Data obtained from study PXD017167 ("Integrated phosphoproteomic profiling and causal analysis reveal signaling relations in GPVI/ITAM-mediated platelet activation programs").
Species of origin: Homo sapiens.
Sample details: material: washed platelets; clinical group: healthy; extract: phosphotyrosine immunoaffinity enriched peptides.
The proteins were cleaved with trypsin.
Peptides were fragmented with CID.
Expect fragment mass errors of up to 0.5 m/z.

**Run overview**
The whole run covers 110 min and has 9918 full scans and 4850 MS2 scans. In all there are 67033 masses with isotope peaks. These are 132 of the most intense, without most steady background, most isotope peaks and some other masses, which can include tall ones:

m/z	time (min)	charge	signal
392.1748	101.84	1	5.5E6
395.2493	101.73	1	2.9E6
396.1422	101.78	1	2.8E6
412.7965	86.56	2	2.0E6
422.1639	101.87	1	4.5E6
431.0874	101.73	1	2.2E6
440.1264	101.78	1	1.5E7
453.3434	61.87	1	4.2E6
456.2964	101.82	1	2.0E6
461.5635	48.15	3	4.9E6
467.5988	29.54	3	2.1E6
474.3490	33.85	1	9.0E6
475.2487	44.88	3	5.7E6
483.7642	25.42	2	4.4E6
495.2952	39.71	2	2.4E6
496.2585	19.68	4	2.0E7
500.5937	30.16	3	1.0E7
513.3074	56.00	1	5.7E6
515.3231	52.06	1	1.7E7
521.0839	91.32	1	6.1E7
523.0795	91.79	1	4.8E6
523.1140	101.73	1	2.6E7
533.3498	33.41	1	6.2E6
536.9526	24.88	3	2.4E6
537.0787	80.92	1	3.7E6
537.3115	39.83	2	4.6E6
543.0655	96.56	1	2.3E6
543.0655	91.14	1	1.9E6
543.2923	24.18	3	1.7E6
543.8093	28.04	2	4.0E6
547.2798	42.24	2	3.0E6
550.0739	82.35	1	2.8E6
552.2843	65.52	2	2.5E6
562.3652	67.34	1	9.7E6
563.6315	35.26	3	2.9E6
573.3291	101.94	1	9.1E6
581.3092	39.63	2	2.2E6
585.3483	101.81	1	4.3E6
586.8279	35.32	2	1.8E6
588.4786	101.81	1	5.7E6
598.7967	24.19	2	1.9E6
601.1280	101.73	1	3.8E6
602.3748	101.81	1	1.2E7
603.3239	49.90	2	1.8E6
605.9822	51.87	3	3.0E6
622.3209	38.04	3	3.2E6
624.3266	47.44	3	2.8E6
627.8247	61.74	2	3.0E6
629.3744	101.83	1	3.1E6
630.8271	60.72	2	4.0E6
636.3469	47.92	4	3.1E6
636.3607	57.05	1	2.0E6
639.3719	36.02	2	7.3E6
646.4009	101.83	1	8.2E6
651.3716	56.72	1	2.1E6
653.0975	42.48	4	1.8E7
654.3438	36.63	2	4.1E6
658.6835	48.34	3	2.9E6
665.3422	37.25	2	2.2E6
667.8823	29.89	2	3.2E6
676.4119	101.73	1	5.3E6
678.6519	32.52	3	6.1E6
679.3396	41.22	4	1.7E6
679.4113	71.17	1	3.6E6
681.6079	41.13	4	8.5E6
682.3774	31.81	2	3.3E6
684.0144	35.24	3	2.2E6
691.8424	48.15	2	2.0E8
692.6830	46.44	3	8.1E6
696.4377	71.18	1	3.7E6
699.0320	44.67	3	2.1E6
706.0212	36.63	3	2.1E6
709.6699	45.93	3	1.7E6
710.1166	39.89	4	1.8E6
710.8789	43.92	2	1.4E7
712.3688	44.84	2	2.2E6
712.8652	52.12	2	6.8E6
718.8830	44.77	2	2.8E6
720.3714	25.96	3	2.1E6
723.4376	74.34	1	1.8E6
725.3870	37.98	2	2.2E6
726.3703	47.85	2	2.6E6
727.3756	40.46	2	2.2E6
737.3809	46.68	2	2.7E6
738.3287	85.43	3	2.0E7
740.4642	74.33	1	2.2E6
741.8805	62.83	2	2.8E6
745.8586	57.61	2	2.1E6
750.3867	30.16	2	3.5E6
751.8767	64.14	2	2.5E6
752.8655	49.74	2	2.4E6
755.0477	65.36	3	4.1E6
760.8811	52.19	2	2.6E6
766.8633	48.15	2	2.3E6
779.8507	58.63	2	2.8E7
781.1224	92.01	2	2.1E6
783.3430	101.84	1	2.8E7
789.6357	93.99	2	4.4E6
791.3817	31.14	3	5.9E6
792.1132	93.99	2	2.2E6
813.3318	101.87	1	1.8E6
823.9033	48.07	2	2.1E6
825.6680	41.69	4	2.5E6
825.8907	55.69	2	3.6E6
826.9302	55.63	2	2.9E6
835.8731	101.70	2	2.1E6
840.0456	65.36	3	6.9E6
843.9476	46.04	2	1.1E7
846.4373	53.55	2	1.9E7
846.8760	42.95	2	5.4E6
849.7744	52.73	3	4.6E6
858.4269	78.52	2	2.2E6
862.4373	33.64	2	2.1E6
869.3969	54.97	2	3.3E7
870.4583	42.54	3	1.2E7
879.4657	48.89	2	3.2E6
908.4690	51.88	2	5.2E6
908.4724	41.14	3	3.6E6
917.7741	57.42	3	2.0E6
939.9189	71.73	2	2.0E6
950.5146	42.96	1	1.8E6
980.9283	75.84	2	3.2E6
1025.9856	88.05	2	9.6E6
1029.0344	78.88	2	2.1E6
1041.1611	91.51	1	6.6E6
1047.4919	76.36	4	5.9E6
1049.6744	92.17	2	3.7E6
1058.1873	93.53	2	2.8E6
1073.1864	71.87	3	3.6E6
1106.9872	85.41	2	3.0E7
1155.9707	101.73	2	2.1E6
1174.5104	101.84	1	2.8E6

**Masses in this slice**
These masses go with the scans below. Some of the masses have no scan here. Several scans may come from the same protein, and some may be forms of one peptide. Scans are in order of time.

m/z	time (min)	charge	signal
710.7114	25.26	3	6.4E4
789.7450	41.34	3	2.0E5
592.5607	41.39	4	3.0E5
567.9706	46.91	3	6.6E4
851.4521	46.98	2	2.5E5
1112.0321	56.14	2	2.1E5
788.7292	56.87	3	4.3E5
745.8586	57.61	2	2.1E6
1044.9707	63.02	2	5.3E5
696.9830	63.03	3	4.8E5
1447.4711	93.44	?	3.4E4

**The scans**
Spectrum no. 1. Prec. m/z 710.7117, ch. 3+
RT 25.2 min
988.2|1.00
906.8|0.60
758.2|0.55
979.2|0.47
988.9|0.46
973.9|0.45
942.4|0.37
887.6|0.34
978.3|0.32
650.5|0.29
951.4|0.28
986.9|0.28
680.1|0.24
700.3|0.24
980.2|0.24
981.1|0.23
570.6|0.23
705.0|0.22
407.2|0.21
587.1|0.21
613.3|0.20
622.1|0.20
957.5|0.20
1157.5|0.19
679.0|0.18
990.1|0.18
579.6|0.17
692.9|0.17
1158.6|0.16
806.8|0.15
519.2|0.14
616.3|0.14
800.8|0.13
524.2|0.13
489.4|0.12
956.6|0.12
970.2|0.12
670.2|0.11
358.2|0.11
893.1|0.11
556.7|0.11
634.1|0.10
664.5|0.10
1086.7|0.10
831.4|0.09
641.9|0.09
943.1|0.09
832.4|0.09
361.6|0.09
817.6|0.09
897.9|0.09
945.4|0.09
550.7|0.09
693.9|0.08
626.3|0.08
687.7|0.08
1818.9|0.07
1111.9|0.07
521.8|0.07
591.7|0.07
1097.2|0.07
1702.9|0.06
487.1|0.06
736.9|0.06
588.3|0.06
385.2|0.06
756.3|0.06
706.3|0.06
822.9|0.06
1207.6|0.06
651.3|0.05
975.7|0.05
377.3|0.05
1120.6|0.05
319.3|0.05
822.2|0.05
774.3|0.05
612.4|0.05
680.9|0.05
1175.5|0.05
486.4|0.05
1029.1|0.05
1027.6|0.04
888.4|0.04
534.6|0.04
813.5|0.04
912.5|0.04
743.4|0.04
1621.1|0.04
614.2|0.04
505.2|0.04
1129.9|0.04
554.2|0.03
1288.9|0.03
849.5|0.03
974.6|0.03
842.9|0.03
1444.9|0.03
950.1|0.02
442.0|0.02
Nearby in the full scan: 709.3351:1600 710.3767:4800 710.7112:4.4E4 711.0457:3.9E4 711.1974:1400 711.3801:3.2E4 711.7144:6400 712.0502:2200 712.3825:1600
Best hit: [TMT6plex]-QEEASGGPTAPK[TMT6plex]AESGR
Confidence: secure, 99%
Source protein: Vasodilator-stimulated phosphoprotein (VASP, P50552)
Labelled peaks:
906.8,b14++
758.2,y14++
973.9,y7+
978.3,b16++
650.5,y11++
705.0,parent-H2O+++
622.1,y10++
1157.5,b10+
679.0,y12++
579.6,b10++
1158.6,b10+ iso1
806.8,b12++
519.2,y5+
616.3,b3+
956.6,y7-NH3+
358.2,b1+
1086.7,b9+
831.4,b6+
897.9,b14-NH3++ or b14-H2O++
588.3,a3+
756.3,b5-H2O+
319.3,y3+
774.3,b5+
1027.6,y8-NH3+
950.1,b15++

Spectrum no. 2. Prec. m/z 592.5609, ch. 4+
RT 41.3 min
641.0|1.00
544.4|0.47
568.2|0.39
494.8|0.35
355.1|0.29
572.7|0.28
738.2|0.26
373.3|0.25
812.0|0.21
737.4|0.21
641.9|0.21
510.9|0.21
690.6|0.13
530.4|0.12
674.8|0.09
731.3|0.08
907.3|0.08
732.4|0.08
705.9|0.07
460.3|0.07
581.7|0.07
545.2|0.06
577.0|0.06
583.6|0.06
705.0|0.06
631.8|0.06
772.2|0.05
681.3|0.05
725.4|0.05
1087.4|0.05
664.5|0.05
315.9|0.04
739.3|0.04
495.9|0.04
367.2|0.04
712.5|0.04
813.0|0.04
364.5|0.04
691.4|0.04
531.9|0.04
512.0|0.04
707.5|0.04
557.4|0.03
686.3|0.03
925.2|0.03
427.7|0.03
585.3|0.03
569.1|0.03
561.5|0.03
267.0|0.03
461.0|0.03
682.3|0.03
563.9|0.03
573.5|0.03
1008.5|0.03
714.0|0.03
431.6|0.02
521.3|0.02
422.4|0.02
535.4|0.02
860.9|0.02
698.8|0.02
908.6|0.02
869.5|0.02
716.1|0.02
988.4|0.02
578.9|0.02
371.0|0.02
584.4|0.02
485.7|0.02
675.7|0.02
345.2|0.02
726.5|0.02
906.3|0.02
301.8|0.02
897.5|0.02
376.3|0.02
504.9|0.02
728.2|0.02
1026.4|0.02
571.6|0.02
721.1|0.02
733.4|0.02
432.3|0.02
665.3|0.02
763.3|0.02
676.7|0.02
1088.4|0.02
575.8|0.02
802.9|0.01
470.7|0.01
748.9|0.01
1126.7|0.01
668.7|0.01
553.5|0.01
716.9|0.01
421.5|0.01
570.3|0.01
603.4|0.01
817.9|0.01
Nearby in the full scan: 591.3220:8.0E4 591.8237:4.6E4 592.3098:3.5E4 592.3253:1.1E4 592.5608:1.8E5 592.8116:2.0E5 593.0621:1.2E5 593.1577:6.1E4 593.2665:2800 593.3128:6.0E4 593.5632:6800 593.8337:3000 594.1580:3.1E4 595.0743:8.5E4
Best hit: [TMT6plex]-DREDY[Phospho]VPYTGEK[TMT6plex]K[TMT6plex]
Confidence: secure, 99%
Source protein: Tropomodulin-3 (TMOD3, Q9NYL9)
Labelled peaks:
641.0,y7++
544.4,b6++
494.8,b5++
373.3,b4++
812.0,y9++
510.9,y5++
690.6,y8++
1087.4,b6+
869.5,y10++
988.4,b5+
345.2,b1+
1088.4,b6+ iso1

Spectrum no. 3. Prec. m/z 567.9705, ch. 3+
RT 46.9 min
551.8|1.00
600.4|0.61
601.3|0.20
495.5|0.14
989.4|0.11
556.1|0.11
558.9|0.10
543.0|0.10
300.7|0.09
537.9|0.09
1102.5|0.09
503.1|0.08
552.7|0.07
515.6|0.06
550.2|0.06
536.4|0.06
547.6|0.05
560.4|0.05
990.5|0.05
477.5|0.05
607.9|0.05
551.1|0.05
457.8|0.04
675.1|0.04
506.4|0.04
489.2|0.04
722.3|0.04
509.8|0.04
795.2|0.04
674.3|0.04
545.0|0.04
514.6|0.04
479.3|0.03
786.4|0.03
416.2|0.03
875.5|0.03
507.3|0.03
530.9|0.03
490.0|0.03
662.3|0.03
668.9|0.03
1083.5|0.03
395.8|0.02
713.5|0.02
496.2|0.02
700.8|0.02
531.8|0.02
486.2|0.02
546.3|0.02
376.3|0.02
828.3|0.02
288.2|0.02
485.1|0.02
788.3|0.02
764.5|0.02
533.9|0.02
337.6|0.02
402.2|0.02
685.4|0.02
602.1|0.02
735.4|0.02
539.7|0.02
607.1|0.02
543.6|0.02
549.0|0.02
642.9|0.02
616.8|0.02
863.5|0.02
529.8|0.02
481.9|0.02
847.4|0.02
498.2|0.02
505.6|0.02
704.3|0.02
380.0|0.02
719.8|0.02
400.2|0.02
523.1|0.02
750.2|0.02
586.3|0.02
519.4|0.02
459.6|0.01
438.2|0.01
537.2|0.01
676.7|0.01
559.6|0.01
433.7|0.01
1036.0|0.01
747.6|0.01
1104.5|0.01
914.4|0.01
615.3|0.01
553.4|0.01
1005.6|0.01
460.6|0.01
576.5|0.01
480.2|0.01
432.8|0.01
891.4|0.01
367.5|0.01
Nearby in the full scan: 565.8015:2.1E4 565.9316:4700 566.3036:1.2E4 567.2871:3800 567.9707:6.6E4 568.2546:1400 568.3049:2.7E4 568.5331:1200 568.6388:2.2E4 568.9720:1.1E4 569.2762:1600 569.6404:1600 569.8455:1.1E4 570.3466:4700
Best hit: [TMT6plex]-DETVNSNIPTNLR
Confidence: secure, 99%
Source protein: Fibrinogen beta chain (FGB, P02675)
Labelled peaks:
551.8,b8++
600.4,y5+ or b9++
495.5,b7++
989.4,b7+
556.1,y10-NH3++
543.0,b8-H2O++
300.7,y5++
1102.5,b8+
503.1,y4+
990.5,b7+ iso1
457.8,y8++
674.3,b4+
875.5,b6+
713.5,y6+
288.2,y2+
788.3,b5+

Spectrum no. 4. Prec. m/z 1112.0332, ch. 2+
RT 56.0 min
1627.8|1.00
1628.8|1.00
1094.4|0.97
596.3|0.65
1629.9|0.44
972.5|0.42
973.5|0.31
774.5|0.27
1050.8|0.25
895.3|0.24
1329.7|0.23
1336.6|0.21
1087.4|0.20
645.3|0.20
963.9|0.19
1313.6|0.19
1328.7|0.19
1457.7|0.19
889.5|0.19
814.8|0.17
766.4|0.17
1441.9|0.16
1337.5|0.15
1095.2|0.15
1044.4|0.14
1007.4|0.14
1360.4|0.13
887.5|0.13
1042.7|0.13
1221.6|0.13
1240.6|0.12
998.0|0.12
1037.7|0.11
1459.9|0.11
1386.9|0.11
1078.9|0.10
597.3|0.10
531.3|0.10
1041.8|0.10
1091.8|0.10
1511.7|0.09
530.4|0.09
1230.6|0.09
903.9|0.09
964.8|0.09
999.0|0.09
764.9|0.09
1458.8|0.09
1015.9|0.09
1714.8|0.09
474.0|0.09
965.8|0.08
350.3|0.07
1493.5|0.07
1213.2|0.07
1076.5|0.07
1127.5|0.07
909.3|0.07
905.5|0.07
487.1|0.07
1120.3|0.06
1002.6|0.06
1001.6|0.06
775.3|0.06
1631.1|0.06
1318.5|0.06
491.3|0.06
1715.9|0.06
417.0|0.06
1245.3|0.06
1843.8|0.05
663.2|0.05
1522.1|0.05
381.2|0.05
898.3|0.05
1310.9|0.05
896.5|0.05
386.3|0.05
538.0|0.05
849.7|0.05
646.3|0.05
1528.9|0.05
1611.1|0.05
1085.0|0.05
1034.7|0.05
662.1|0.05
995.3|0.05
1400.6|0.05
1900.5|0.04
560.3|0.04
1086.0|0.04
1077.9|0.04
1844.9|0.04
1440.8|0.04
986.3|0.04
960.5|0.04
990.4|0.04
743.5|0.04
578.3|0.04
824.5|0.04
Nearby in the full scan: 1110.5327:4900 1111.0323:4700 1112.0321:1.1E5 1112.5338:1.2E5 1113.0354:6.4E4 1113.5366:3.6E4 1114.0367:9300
Best hit: [TMT6plex]-NSVDELNNNVEAVSQTSSS
Confidence: secure, 99%
Source protein: Fibrinogen beta chain (FGB, P02675)
Labelled peaks:
1627.8,b13+
1628.8,b13+ iso1
596.3,y6+
774.5,b5+
895.3,y9+
1336.6,y13+
645.3,b4+
1328.7,b10+
1457.7,b11+
766.4,y8+
1337.5,y13+ iso1
887.5,b6+
597.3,y6+ iso1
1511.7,b12-NH3+
530.4,b3+
1458.8,b11+ iso1
1714.8,b14+
1001.6,b7+
775.3,b5+ iso1
491.3,y5-H2O+
1715.9,b14+ iso1
381.2,y4+
896.5,y9+ iso1
646.3,b4+ iso1
1440.8,b11-NH3+
578.3,y6-H2O+

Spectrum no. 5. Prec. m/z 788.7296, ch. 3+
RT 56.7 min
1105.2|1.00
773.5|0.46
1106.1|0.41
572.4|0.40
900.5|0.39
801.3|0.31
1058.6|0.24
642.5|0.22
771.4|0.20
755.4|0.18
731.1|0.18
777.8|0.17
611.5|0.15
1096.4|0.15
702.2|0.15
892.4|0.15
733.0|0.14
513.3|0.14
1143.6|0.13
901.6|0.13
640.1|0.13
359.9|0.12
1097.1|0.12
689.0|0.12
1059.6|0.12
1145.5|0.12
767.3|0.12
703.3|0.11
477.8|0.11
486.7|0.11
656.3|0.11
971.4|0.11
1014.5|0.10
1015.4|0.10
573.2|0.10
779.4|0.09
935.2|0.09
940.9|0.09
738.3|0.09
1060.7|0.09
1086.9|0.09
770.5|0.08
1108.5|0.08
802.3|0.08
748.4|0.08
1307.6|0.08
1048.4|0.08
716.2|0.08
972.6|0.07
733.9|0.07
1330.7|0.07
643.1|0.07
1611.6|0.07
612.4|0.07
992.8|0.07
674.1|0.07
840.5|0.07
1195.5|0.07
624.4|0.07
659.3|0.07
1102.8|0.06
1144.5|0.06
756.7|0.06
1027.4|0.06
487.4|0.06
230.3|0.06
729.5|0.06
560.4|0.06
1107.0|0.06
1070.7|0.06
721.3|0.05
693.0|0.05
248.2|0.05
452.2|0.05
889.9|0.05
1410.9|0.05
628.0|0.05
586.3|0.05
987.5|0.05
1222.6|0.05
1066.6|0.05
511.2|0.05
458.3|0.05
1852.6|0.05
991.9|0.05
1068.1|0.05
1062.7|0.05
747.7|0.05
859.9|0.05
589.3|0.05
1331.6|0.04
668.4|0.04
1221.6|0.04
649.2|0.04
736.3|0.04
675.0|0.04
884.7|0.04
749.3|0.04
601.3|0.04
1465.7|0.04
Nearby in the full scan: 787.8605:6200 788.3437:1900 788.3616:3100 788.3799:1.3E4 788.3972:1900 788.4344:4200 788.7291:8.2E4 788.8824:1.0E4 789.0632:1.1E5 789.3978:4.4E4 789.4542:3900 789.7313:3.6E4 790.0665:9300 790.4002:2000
Best hit: [TMT6plex]-DNENVVNEYSSELEK[TMT6plex]H
Confidence: secure, 99%
Source protein: Fibrinogen beta chain (FGB, P02675)
Labelled peaks:
1105.2,b15++
773.5,y11-H2O++
572.4,b8++
900.5,b6+
801.3,b5+
1058.6,y7+
642.5,y3+
755.4,y4+
611.5,y8++
702.2,b4+
733.0,y10++
513.3,y2+
1143.6,b8+
901.6,b6+ iso1
1059.6,y7+ iso1
486.7,y6++
1014.5,b7+
738.3,y4-NH3+
802.3,b5+ iso1
624.4,y3-H2O+
1144.5,b8+ iso1
1221.6,y8+

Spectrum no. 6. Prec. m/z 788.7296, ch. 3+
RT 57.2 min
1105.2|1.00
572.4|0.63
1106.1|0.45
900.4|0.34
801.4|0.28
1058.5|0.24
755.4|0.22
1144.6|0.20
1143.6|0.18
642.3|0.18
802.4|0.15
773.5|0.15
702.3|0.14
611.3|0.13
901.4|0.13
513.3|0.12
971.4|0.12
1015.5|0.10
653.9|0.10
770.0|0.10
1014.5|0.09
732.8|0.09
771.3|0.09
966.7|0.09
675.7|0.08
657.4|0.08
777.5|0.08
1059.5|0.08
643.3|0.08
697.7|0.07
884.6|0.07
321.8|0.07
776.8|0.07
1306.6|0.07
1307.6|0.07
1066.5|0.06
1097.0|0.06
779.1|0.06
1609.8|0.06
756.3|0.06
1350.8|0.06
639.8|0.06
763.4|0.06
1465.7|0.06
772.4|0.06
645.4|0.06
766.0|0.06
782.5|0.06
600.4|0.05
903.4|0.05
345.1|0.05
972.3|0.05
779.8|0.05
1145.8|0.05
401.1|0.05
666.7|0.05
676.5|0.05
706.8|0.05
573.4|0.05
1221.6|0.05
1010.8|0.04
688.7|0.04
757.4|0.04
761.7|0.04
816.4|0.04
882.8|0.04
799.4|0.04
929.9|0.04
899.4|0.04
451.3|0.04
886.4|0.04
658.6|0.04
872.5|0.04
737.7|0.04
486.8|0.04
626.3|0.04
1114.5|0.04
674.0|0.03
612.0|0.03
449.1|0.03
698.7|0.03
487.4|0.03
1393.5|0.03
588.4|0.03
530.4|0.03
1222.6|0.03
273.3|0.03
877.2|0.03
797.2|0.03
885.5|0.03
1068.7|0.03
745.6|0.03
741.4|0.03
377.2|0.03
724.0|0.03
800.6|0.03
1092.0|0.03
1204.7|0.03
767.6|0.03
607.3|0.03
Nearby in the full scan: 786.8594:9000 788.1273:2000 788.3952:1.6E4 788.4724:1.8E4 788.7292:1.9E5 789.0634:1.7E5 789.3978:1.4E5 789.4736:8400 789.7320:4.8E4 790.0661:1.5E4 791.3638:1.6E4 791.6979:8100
Same precursor as scan 5. Recurring here: that scan's b15++, y2+, y3+, y4+, y7+, y8+, y8++ and y10++.
Best hit: [TMT6plex]-DNENVVNEYSSELEK[TMT6plex]H
Confidence: secure, 99%
Source protein: Fibrinogen beta chain (FGB, P02675)
Labelled peaks:
1105.2,b15++
572.4,b8++
900.4,b6+
801.4,b5+
1058.5,y7+
755.4,y4+
1143.6,b8+
642.3,y3+
802.4,b5+ iso1
773.5,y11-H2O++
702.3,b4+
611.3,y8++
901.4,b6+ iso1
513.3,y2+
971.4,y6+
653.9,b9++
1014.5,b7+
732.8,y10++
675.7,y9++
1059.5,y7+ iso1
643.3,y3+ iso1
884.6,y5+
1306.6,b9+
1307.6,b9+ iso1
1609.8,b12+
756.3,y4+ iso1
782.5,y11++
345.1,b1+
972.3,y6+ iso1
1221.6,y8+
1393.5,b10+
1222.6,y8+ iso1
885.5,y5+ iso1

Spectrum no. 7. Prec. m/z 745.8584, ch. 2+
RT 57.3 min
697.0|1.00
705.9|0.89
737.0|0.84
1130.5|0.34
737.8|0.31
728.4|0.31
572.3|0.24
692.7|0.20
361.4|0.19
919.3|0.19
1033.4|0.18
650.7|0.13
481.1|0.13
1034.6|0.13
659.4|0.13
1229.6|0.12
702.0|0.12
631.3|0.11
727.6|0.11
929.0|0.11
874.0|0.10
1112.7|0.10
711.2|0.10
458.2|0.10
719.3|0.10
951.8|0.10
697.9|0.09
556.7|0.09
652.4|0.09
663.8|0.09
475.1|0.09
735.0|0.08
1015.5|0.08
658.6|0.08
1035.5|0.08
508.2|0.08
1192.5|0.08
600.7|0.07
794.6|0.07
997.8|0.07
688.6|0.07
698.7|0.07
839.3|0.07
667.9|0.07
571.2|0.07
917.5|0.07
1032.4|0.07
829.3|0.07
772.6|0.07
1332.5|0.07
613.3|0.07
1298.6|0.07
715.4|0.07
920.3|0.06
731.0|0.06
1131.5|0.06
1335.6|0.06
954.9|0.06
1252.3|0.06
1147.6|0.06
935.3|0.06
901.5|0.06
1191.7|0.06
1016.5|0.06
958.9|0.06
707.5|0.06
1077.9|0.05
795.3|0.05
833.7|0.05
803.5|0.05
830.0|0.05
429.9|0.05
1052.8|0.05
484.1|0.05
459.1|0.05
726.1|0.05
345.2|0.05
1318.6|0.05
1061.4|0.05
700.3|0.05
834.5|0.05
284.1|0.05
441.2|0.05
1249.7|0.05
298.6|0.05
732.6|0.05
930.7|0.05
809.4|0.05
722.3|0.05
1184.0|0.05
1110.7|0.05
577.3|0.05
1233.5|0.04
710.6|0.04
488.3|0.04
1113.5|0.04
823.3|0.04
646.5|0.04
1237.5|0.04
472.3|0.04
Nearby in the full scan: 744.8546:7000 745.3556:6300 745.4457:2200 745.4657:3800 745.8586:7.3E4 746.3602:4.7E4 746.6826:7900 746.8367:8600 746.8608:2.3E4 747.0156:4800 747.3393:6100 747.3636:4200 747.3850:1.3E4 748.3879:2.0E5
Best hit: [TMT6plex]-DINSLY[Phospho]DVSR
Confidence: secure, 99%
Source protein: 1-phosphatidylinositol 4,5-bisphosphate phosphodiesterase gamma-2 (PLCG2, P16885)
Labelled peaks:
737.0,parent-H2O++
1130.5,b7+
572.3,b3+
919.3,y7+
1033.4,y8+
1034.6,y8+ iso1
659.4,b4+
1229.6,b8+
631.3,a4+
458.2,b2+ or y4-H2O+
719.3,y5+
1015.5,b6+
1298.6,b9-H2O+
920.3,y7+ iso1
1131.5,b7+ iso1
901.5,y7-H2O+
1016.5,b6+ iso1
345.2,b1+

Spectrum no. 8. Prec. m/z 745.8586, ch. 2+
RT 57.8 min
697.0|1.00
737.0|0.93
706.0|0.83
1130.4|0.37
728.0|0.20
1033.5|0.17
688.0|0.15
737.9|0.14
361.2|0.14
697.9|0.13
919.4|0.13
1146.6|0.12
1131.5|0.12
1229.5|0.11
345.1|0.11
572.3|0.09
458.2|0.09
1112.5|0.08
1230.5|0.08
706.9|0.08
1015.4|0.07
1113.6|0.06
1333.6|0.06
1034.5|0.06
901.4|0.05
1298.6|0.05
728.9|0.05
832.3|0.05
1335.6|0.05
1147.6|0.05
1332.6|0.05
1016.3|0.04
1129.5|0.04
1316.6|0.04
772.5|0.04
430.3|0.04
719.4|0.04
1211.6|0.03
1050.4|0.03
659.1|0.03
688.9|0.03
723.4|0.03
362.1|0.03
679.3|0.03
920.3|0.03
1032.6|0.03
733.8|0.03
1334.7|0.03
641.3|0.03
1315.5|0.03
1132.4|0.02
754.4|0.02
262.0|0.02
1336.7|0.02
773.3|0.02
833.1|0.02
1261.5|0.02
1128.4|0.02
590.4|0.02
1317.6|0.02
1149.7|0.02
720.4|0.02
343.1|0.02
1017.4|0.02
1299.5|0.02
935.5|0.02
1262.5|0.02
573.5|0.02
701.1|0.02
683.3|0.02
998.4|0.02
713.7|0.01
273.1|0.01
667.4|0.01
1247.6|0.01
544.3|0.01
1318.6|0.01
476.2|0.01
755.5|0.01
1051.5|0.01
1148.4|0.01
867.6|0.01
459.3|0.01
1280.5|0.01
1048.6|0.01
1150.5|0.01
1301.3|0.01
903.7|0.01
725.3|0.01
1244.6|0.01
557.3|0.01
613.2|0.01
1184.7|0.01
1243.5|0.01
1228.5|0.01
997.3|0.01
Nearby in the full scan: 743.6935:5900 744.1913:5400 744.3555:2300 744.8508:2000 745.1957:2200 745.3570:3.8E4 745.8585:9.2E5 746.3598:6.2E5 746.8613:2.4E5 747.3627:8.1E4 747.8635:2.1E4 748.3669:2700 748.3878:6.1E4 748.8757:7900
Same precursor as scan 7. The peaks in common include that scan's b1+, b3+, b7+, b8+, y5+, y7+ and y8+.
Best hit: [TMT6plex]-DINSLY[Phospho]DVSR
Confidence: secure, 99%
Source protein: 1-phosphatidylinositol 4,5-bisphosphate phosphodiesterase gamma-2 (PLCG2, P16885)
Labelled peaks:
737.0,parent-H2O++
1130.4,b7+
1033.5,y8+
361.2,y3+
919.4,y7+
1146.6,y9+
1131.5,b7+ iso1
1229.5,b8+
345.1,b1+
572.3,b3+
458.2,b2+
1112.5,b7-H2O+
1230.5,b8+ iso1
1034.5,y8+ iso1
901.4,y7-H2O+
1298.6,b9-H2O+
832.3,y6+
1147.6,y9+ iso1
1129.5,y9-NH3+
1316.6,b9+
772.5,b5+
430.3,a2+
719.4,y5+
1211.6,b8-H2O+
362.1,y3+ iso1
920.3,y7+ iso1
641.3,b4-H2O+
754.4,b5-H2O+
262.0,y2+
773.3,b5+ iso1
833.1,y6+ iso1
1128.4,y9-H2O+
1317.6,b9+ iso1
720.4,y5+ iso1
755.5,b5-H2O+ iso1
459.3,b2+ iso1

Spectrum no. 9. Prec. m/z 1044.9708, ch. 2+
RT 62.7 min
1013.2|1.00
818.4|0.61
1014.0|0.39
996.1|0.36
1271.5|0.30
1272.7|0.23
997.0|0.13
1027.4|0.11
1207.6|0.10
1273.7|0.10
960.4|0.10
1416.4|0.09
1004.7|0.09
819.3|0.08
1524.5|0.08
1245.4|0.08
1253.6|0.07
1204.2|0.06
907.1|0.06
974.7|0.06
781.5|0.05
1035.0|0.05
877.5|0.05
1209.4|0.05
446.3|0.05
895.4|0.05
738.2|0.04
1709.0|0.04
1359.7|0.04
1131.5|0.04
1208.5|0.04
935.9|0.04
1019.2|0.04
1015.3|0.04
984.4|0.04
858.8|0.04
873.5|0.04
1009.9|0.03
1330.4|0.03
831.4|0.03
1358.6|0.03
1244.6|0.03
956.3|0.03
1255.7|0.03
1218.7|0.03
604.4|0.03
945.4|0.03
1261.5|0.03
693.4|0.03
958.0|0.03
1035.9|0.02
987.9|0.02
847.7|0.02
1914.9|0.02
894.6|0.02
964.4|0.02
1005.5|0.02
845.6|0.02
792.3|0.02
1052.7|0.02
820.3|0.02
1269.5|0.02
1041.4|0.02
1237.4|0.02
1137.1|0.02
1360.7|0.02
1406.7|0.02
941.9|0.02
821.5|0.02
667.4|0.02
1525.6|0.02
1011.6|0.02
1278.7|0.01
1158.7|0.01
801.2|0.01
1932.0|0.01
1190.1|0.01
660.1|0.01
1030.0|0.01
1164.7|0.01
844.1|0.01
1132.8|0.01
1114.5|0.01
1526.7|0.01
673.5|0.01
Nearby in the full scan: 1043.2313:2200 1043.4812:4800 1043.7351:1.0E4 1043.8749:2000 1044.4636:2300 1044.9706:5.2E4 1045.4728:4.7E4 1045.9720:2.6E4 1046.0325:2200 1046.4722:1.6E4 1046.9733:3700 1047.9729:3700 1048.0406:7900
Best hit: [TMT6plex]-MY[Phospho]VDPSEINPSM[Oxidation]PQR
Confidence: secure, 98%
Source protein: 1-phosphatidylinositol 4,5-bisphosphate phosphodiesterase gamma-2 (PLCG2, P16885)
Labelled peaks:
818.4,b4+
1271.5,y11+
1272.7,y11+ iso1
819.3,b4+ iso1
1524.5,b11-H2O+
1253.6,y11-H2O+
1131.5,b7+
984.4,b6-H2O+
1358.6,b9+
1244.6,b8+
604.4,b2+
1914.9,b14+

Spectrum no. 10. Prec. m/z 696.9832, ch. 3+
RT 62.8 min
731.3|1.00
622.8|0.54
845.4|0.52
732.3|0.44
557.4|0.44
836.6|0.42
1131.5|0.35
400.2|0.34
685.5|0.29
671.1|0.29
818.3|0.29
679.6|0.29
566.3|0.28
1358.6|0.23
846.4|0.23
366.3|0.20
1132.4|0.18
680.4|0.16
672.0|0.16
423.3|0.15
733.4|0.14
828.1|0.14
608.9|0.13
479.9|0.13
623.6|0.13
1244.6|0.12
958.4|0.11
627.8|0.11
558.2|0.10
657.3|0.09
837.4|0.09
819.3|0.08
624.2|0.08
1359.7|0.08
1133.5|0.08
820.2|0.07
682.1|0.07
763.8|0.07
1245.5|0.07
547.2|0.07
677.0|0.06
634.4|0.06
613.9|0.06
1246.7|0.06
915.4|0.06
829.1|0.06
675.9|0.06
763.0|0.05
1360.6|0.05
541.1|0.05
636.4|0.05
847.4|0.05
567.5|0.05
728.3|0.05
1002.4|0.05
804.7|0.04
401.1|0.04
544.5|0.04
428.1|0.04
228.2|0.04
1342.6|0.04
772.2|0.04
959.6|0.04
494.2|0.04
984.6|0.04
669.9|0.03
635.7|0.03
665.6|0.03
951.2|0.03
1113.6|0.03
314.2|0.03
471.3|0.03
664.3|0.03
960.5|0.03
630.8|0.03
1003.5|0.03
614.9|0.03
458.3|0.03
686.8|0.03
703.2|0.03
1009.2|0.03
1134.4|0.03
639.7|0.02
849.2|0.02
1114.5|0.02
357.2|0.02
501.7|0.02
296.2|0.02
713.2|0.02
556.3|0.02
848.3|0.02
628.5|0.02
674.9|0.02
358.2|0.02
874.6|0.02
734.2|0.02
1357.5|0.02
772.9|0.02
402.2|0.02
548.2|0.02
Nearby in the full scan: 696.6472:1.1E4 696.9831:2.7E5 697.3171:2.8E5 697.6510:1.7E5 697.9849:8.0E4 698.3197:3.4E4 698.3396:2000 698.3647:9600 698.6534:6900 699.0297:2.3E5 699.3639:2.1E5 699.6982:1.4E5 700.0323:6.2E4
The same neutral mass as scan 9, in a different charge state and at about the same time. Shared peaks include that scan's b4+, b7+, b8+ and b9+.
Best hit: [TMT6plex]-MY[Phospho]VDPSEINPSM[Oxidation]PQR
Confidence: secure, 99%
Source protein: 1-phosphatidylinositol 4,5-bisphosphate phosphodiesterase gamma-2 (PLCG2, P16885)
Labelled peaks:
731.3,y6+
622.8,b8++
845.4,y7+ or b12++
732.3,y6+ iso1
557.4,b7-H2O++
836.6,b12-H2O++
1131.5,b7+
400.2,y3+
671.1,b9-H2O++
818.3,b4+
679.6,b9++
566.3,b7++
1358.6,b9+
366.3,y6++
1132.4,b7+ iso1
423.3,y7++
479.9,y8++
1244.6,b8+
958.4,y8+ or b14++
627.8,y11-NH3++ or y11-H2O++
819.3,b4+ iso1
1359.7,b9+ iso1
1245.5,b8+ iso1
547.2,y4+
634.4,y5+
915.4,b5+
636.4,y11++
728.3,b10++
1002.4,b6+
401.1,y3+ iso1
1003.5,b6+ iso1
548.2,y4+ iso1

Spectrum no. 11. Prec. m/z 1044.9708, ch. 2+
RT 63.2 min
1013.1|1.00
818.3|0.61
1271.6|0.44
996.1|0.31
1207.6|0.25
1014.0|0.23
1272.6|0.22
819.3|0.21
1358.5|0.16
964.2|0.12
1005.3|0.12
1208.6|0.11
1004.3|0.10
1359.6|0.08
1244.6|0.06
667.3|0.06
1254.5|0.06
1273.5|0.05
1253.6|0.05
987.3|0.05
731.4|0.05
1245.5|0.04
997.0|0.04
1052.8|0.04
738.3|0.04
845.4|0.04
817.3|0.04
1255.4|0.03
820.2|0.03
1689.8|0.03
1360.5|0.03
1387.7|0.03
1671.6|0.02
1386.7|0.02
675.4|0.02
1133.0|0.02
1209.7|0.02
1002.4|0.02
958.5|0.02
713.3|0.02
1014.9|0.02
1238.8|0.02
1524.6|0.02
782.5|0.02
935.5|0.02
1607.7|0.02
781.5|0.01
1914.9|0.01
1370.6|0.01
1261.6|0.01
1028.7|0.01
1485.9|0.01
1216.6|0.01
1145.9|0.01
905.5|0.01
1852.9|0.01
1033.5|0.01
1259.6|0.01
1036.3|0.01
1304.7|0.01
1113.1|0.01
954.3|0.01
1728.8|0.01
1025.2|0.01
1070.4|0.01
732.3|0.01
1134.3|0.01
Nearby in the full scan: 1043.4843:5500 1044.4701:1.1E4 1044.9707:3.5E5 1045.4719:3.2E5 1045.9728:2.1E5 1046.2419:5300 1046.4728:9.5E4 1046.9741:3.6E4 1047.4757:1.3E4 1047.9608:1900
Same precursor as scan 9. The peaks in common include that scan's b4+, b8+, b9+ and y11+.
Best hit: [TMT6plex]-MY[Phospho]VDPSEINPSM[Oxidation]PQR
Confidence: secure, 99%
Source protein: 1-phosphatidylinositol 4,5-bisphosphate phosphodiesterase gamma-2 (PLCG2, P16885)
Labelled peaks:
818.3,b4+
1271.6,y11+
1272.6,y11+ iso1
819.3,b4+ iso1
1358.5,b9+
1359.6,b9+ iso1
1244.6,b8+
1254.5,y11-NH3+
1253.6,y11-H2O+
731.4,y6+
1245.5,b8+ iso1
845.4,y7+
1255.4,y11-NH3+ iso1
1689.8,b12+
1671.6,b12-H2O+
1386.7,y12+
675.4,a3+
732.3,y6+ iso1

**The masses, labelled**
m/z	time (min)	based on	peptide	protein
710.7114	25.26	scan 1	[TMT6plex]-QEEASGGPTAPK[TMT6plex]AESGR	VASP
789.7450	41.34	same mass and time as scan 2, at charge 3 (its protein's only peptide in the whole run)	[TMT6plex]-DREDY[Phospho]VPYTGEK[TMT6plex]K[TMT6plex]	TMOD3 (rests on one peptide)
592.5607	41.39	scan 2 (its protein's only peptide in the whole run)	[TMT6plex]-DREDY[Phospho]VPYTGEK[TMT6plex]K[TMT6plex]	TMOD3 (rests on one peptide)
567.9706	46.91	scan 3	[TMT6plex]-DETVNSNIPTNLR	FGB
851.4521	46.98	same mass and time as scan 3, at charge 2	[TMT6plex]-DETVNSNIPTNLR	FGB
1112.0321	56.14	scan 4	[TMT6plex]-NSVDELNNNVEAVSQTSSS	FGB
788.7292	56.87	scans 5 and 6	[TMT6plex]-DNENVVNEYSSELEK[TMT6plex]H	FGB
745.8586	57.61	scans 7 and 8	[TMT6plex]-DINSLY[Phospho]DVSR	PLCG2
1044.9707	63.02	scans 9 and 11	[TMT6plex]-MY[Phospho]VDPSEINPSM[Oxidation]PQR	PLCG2
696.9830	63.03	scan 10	[TMT6plex]-MY[Phospho]VDPSEINPSM[Oxidation]PQR	PLCG2
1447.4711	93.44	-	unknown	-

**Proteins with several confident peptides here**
- Scans 3, 4, 5 and 6: 3 peptides of Fibrinogen beta chain (FGB, P02675). These scans cover residues 125-143, 164-179 and 184-196 of its 491 residues.
- Scans 7, 8, 9, 10 and 11: 2 peptides of 1-phosphatidylinositol 4,5-bisphosphate phosphodiesterase gamma-2 (PLCG2, P16885). These scans cover residues 748-772 of its 1265 residues.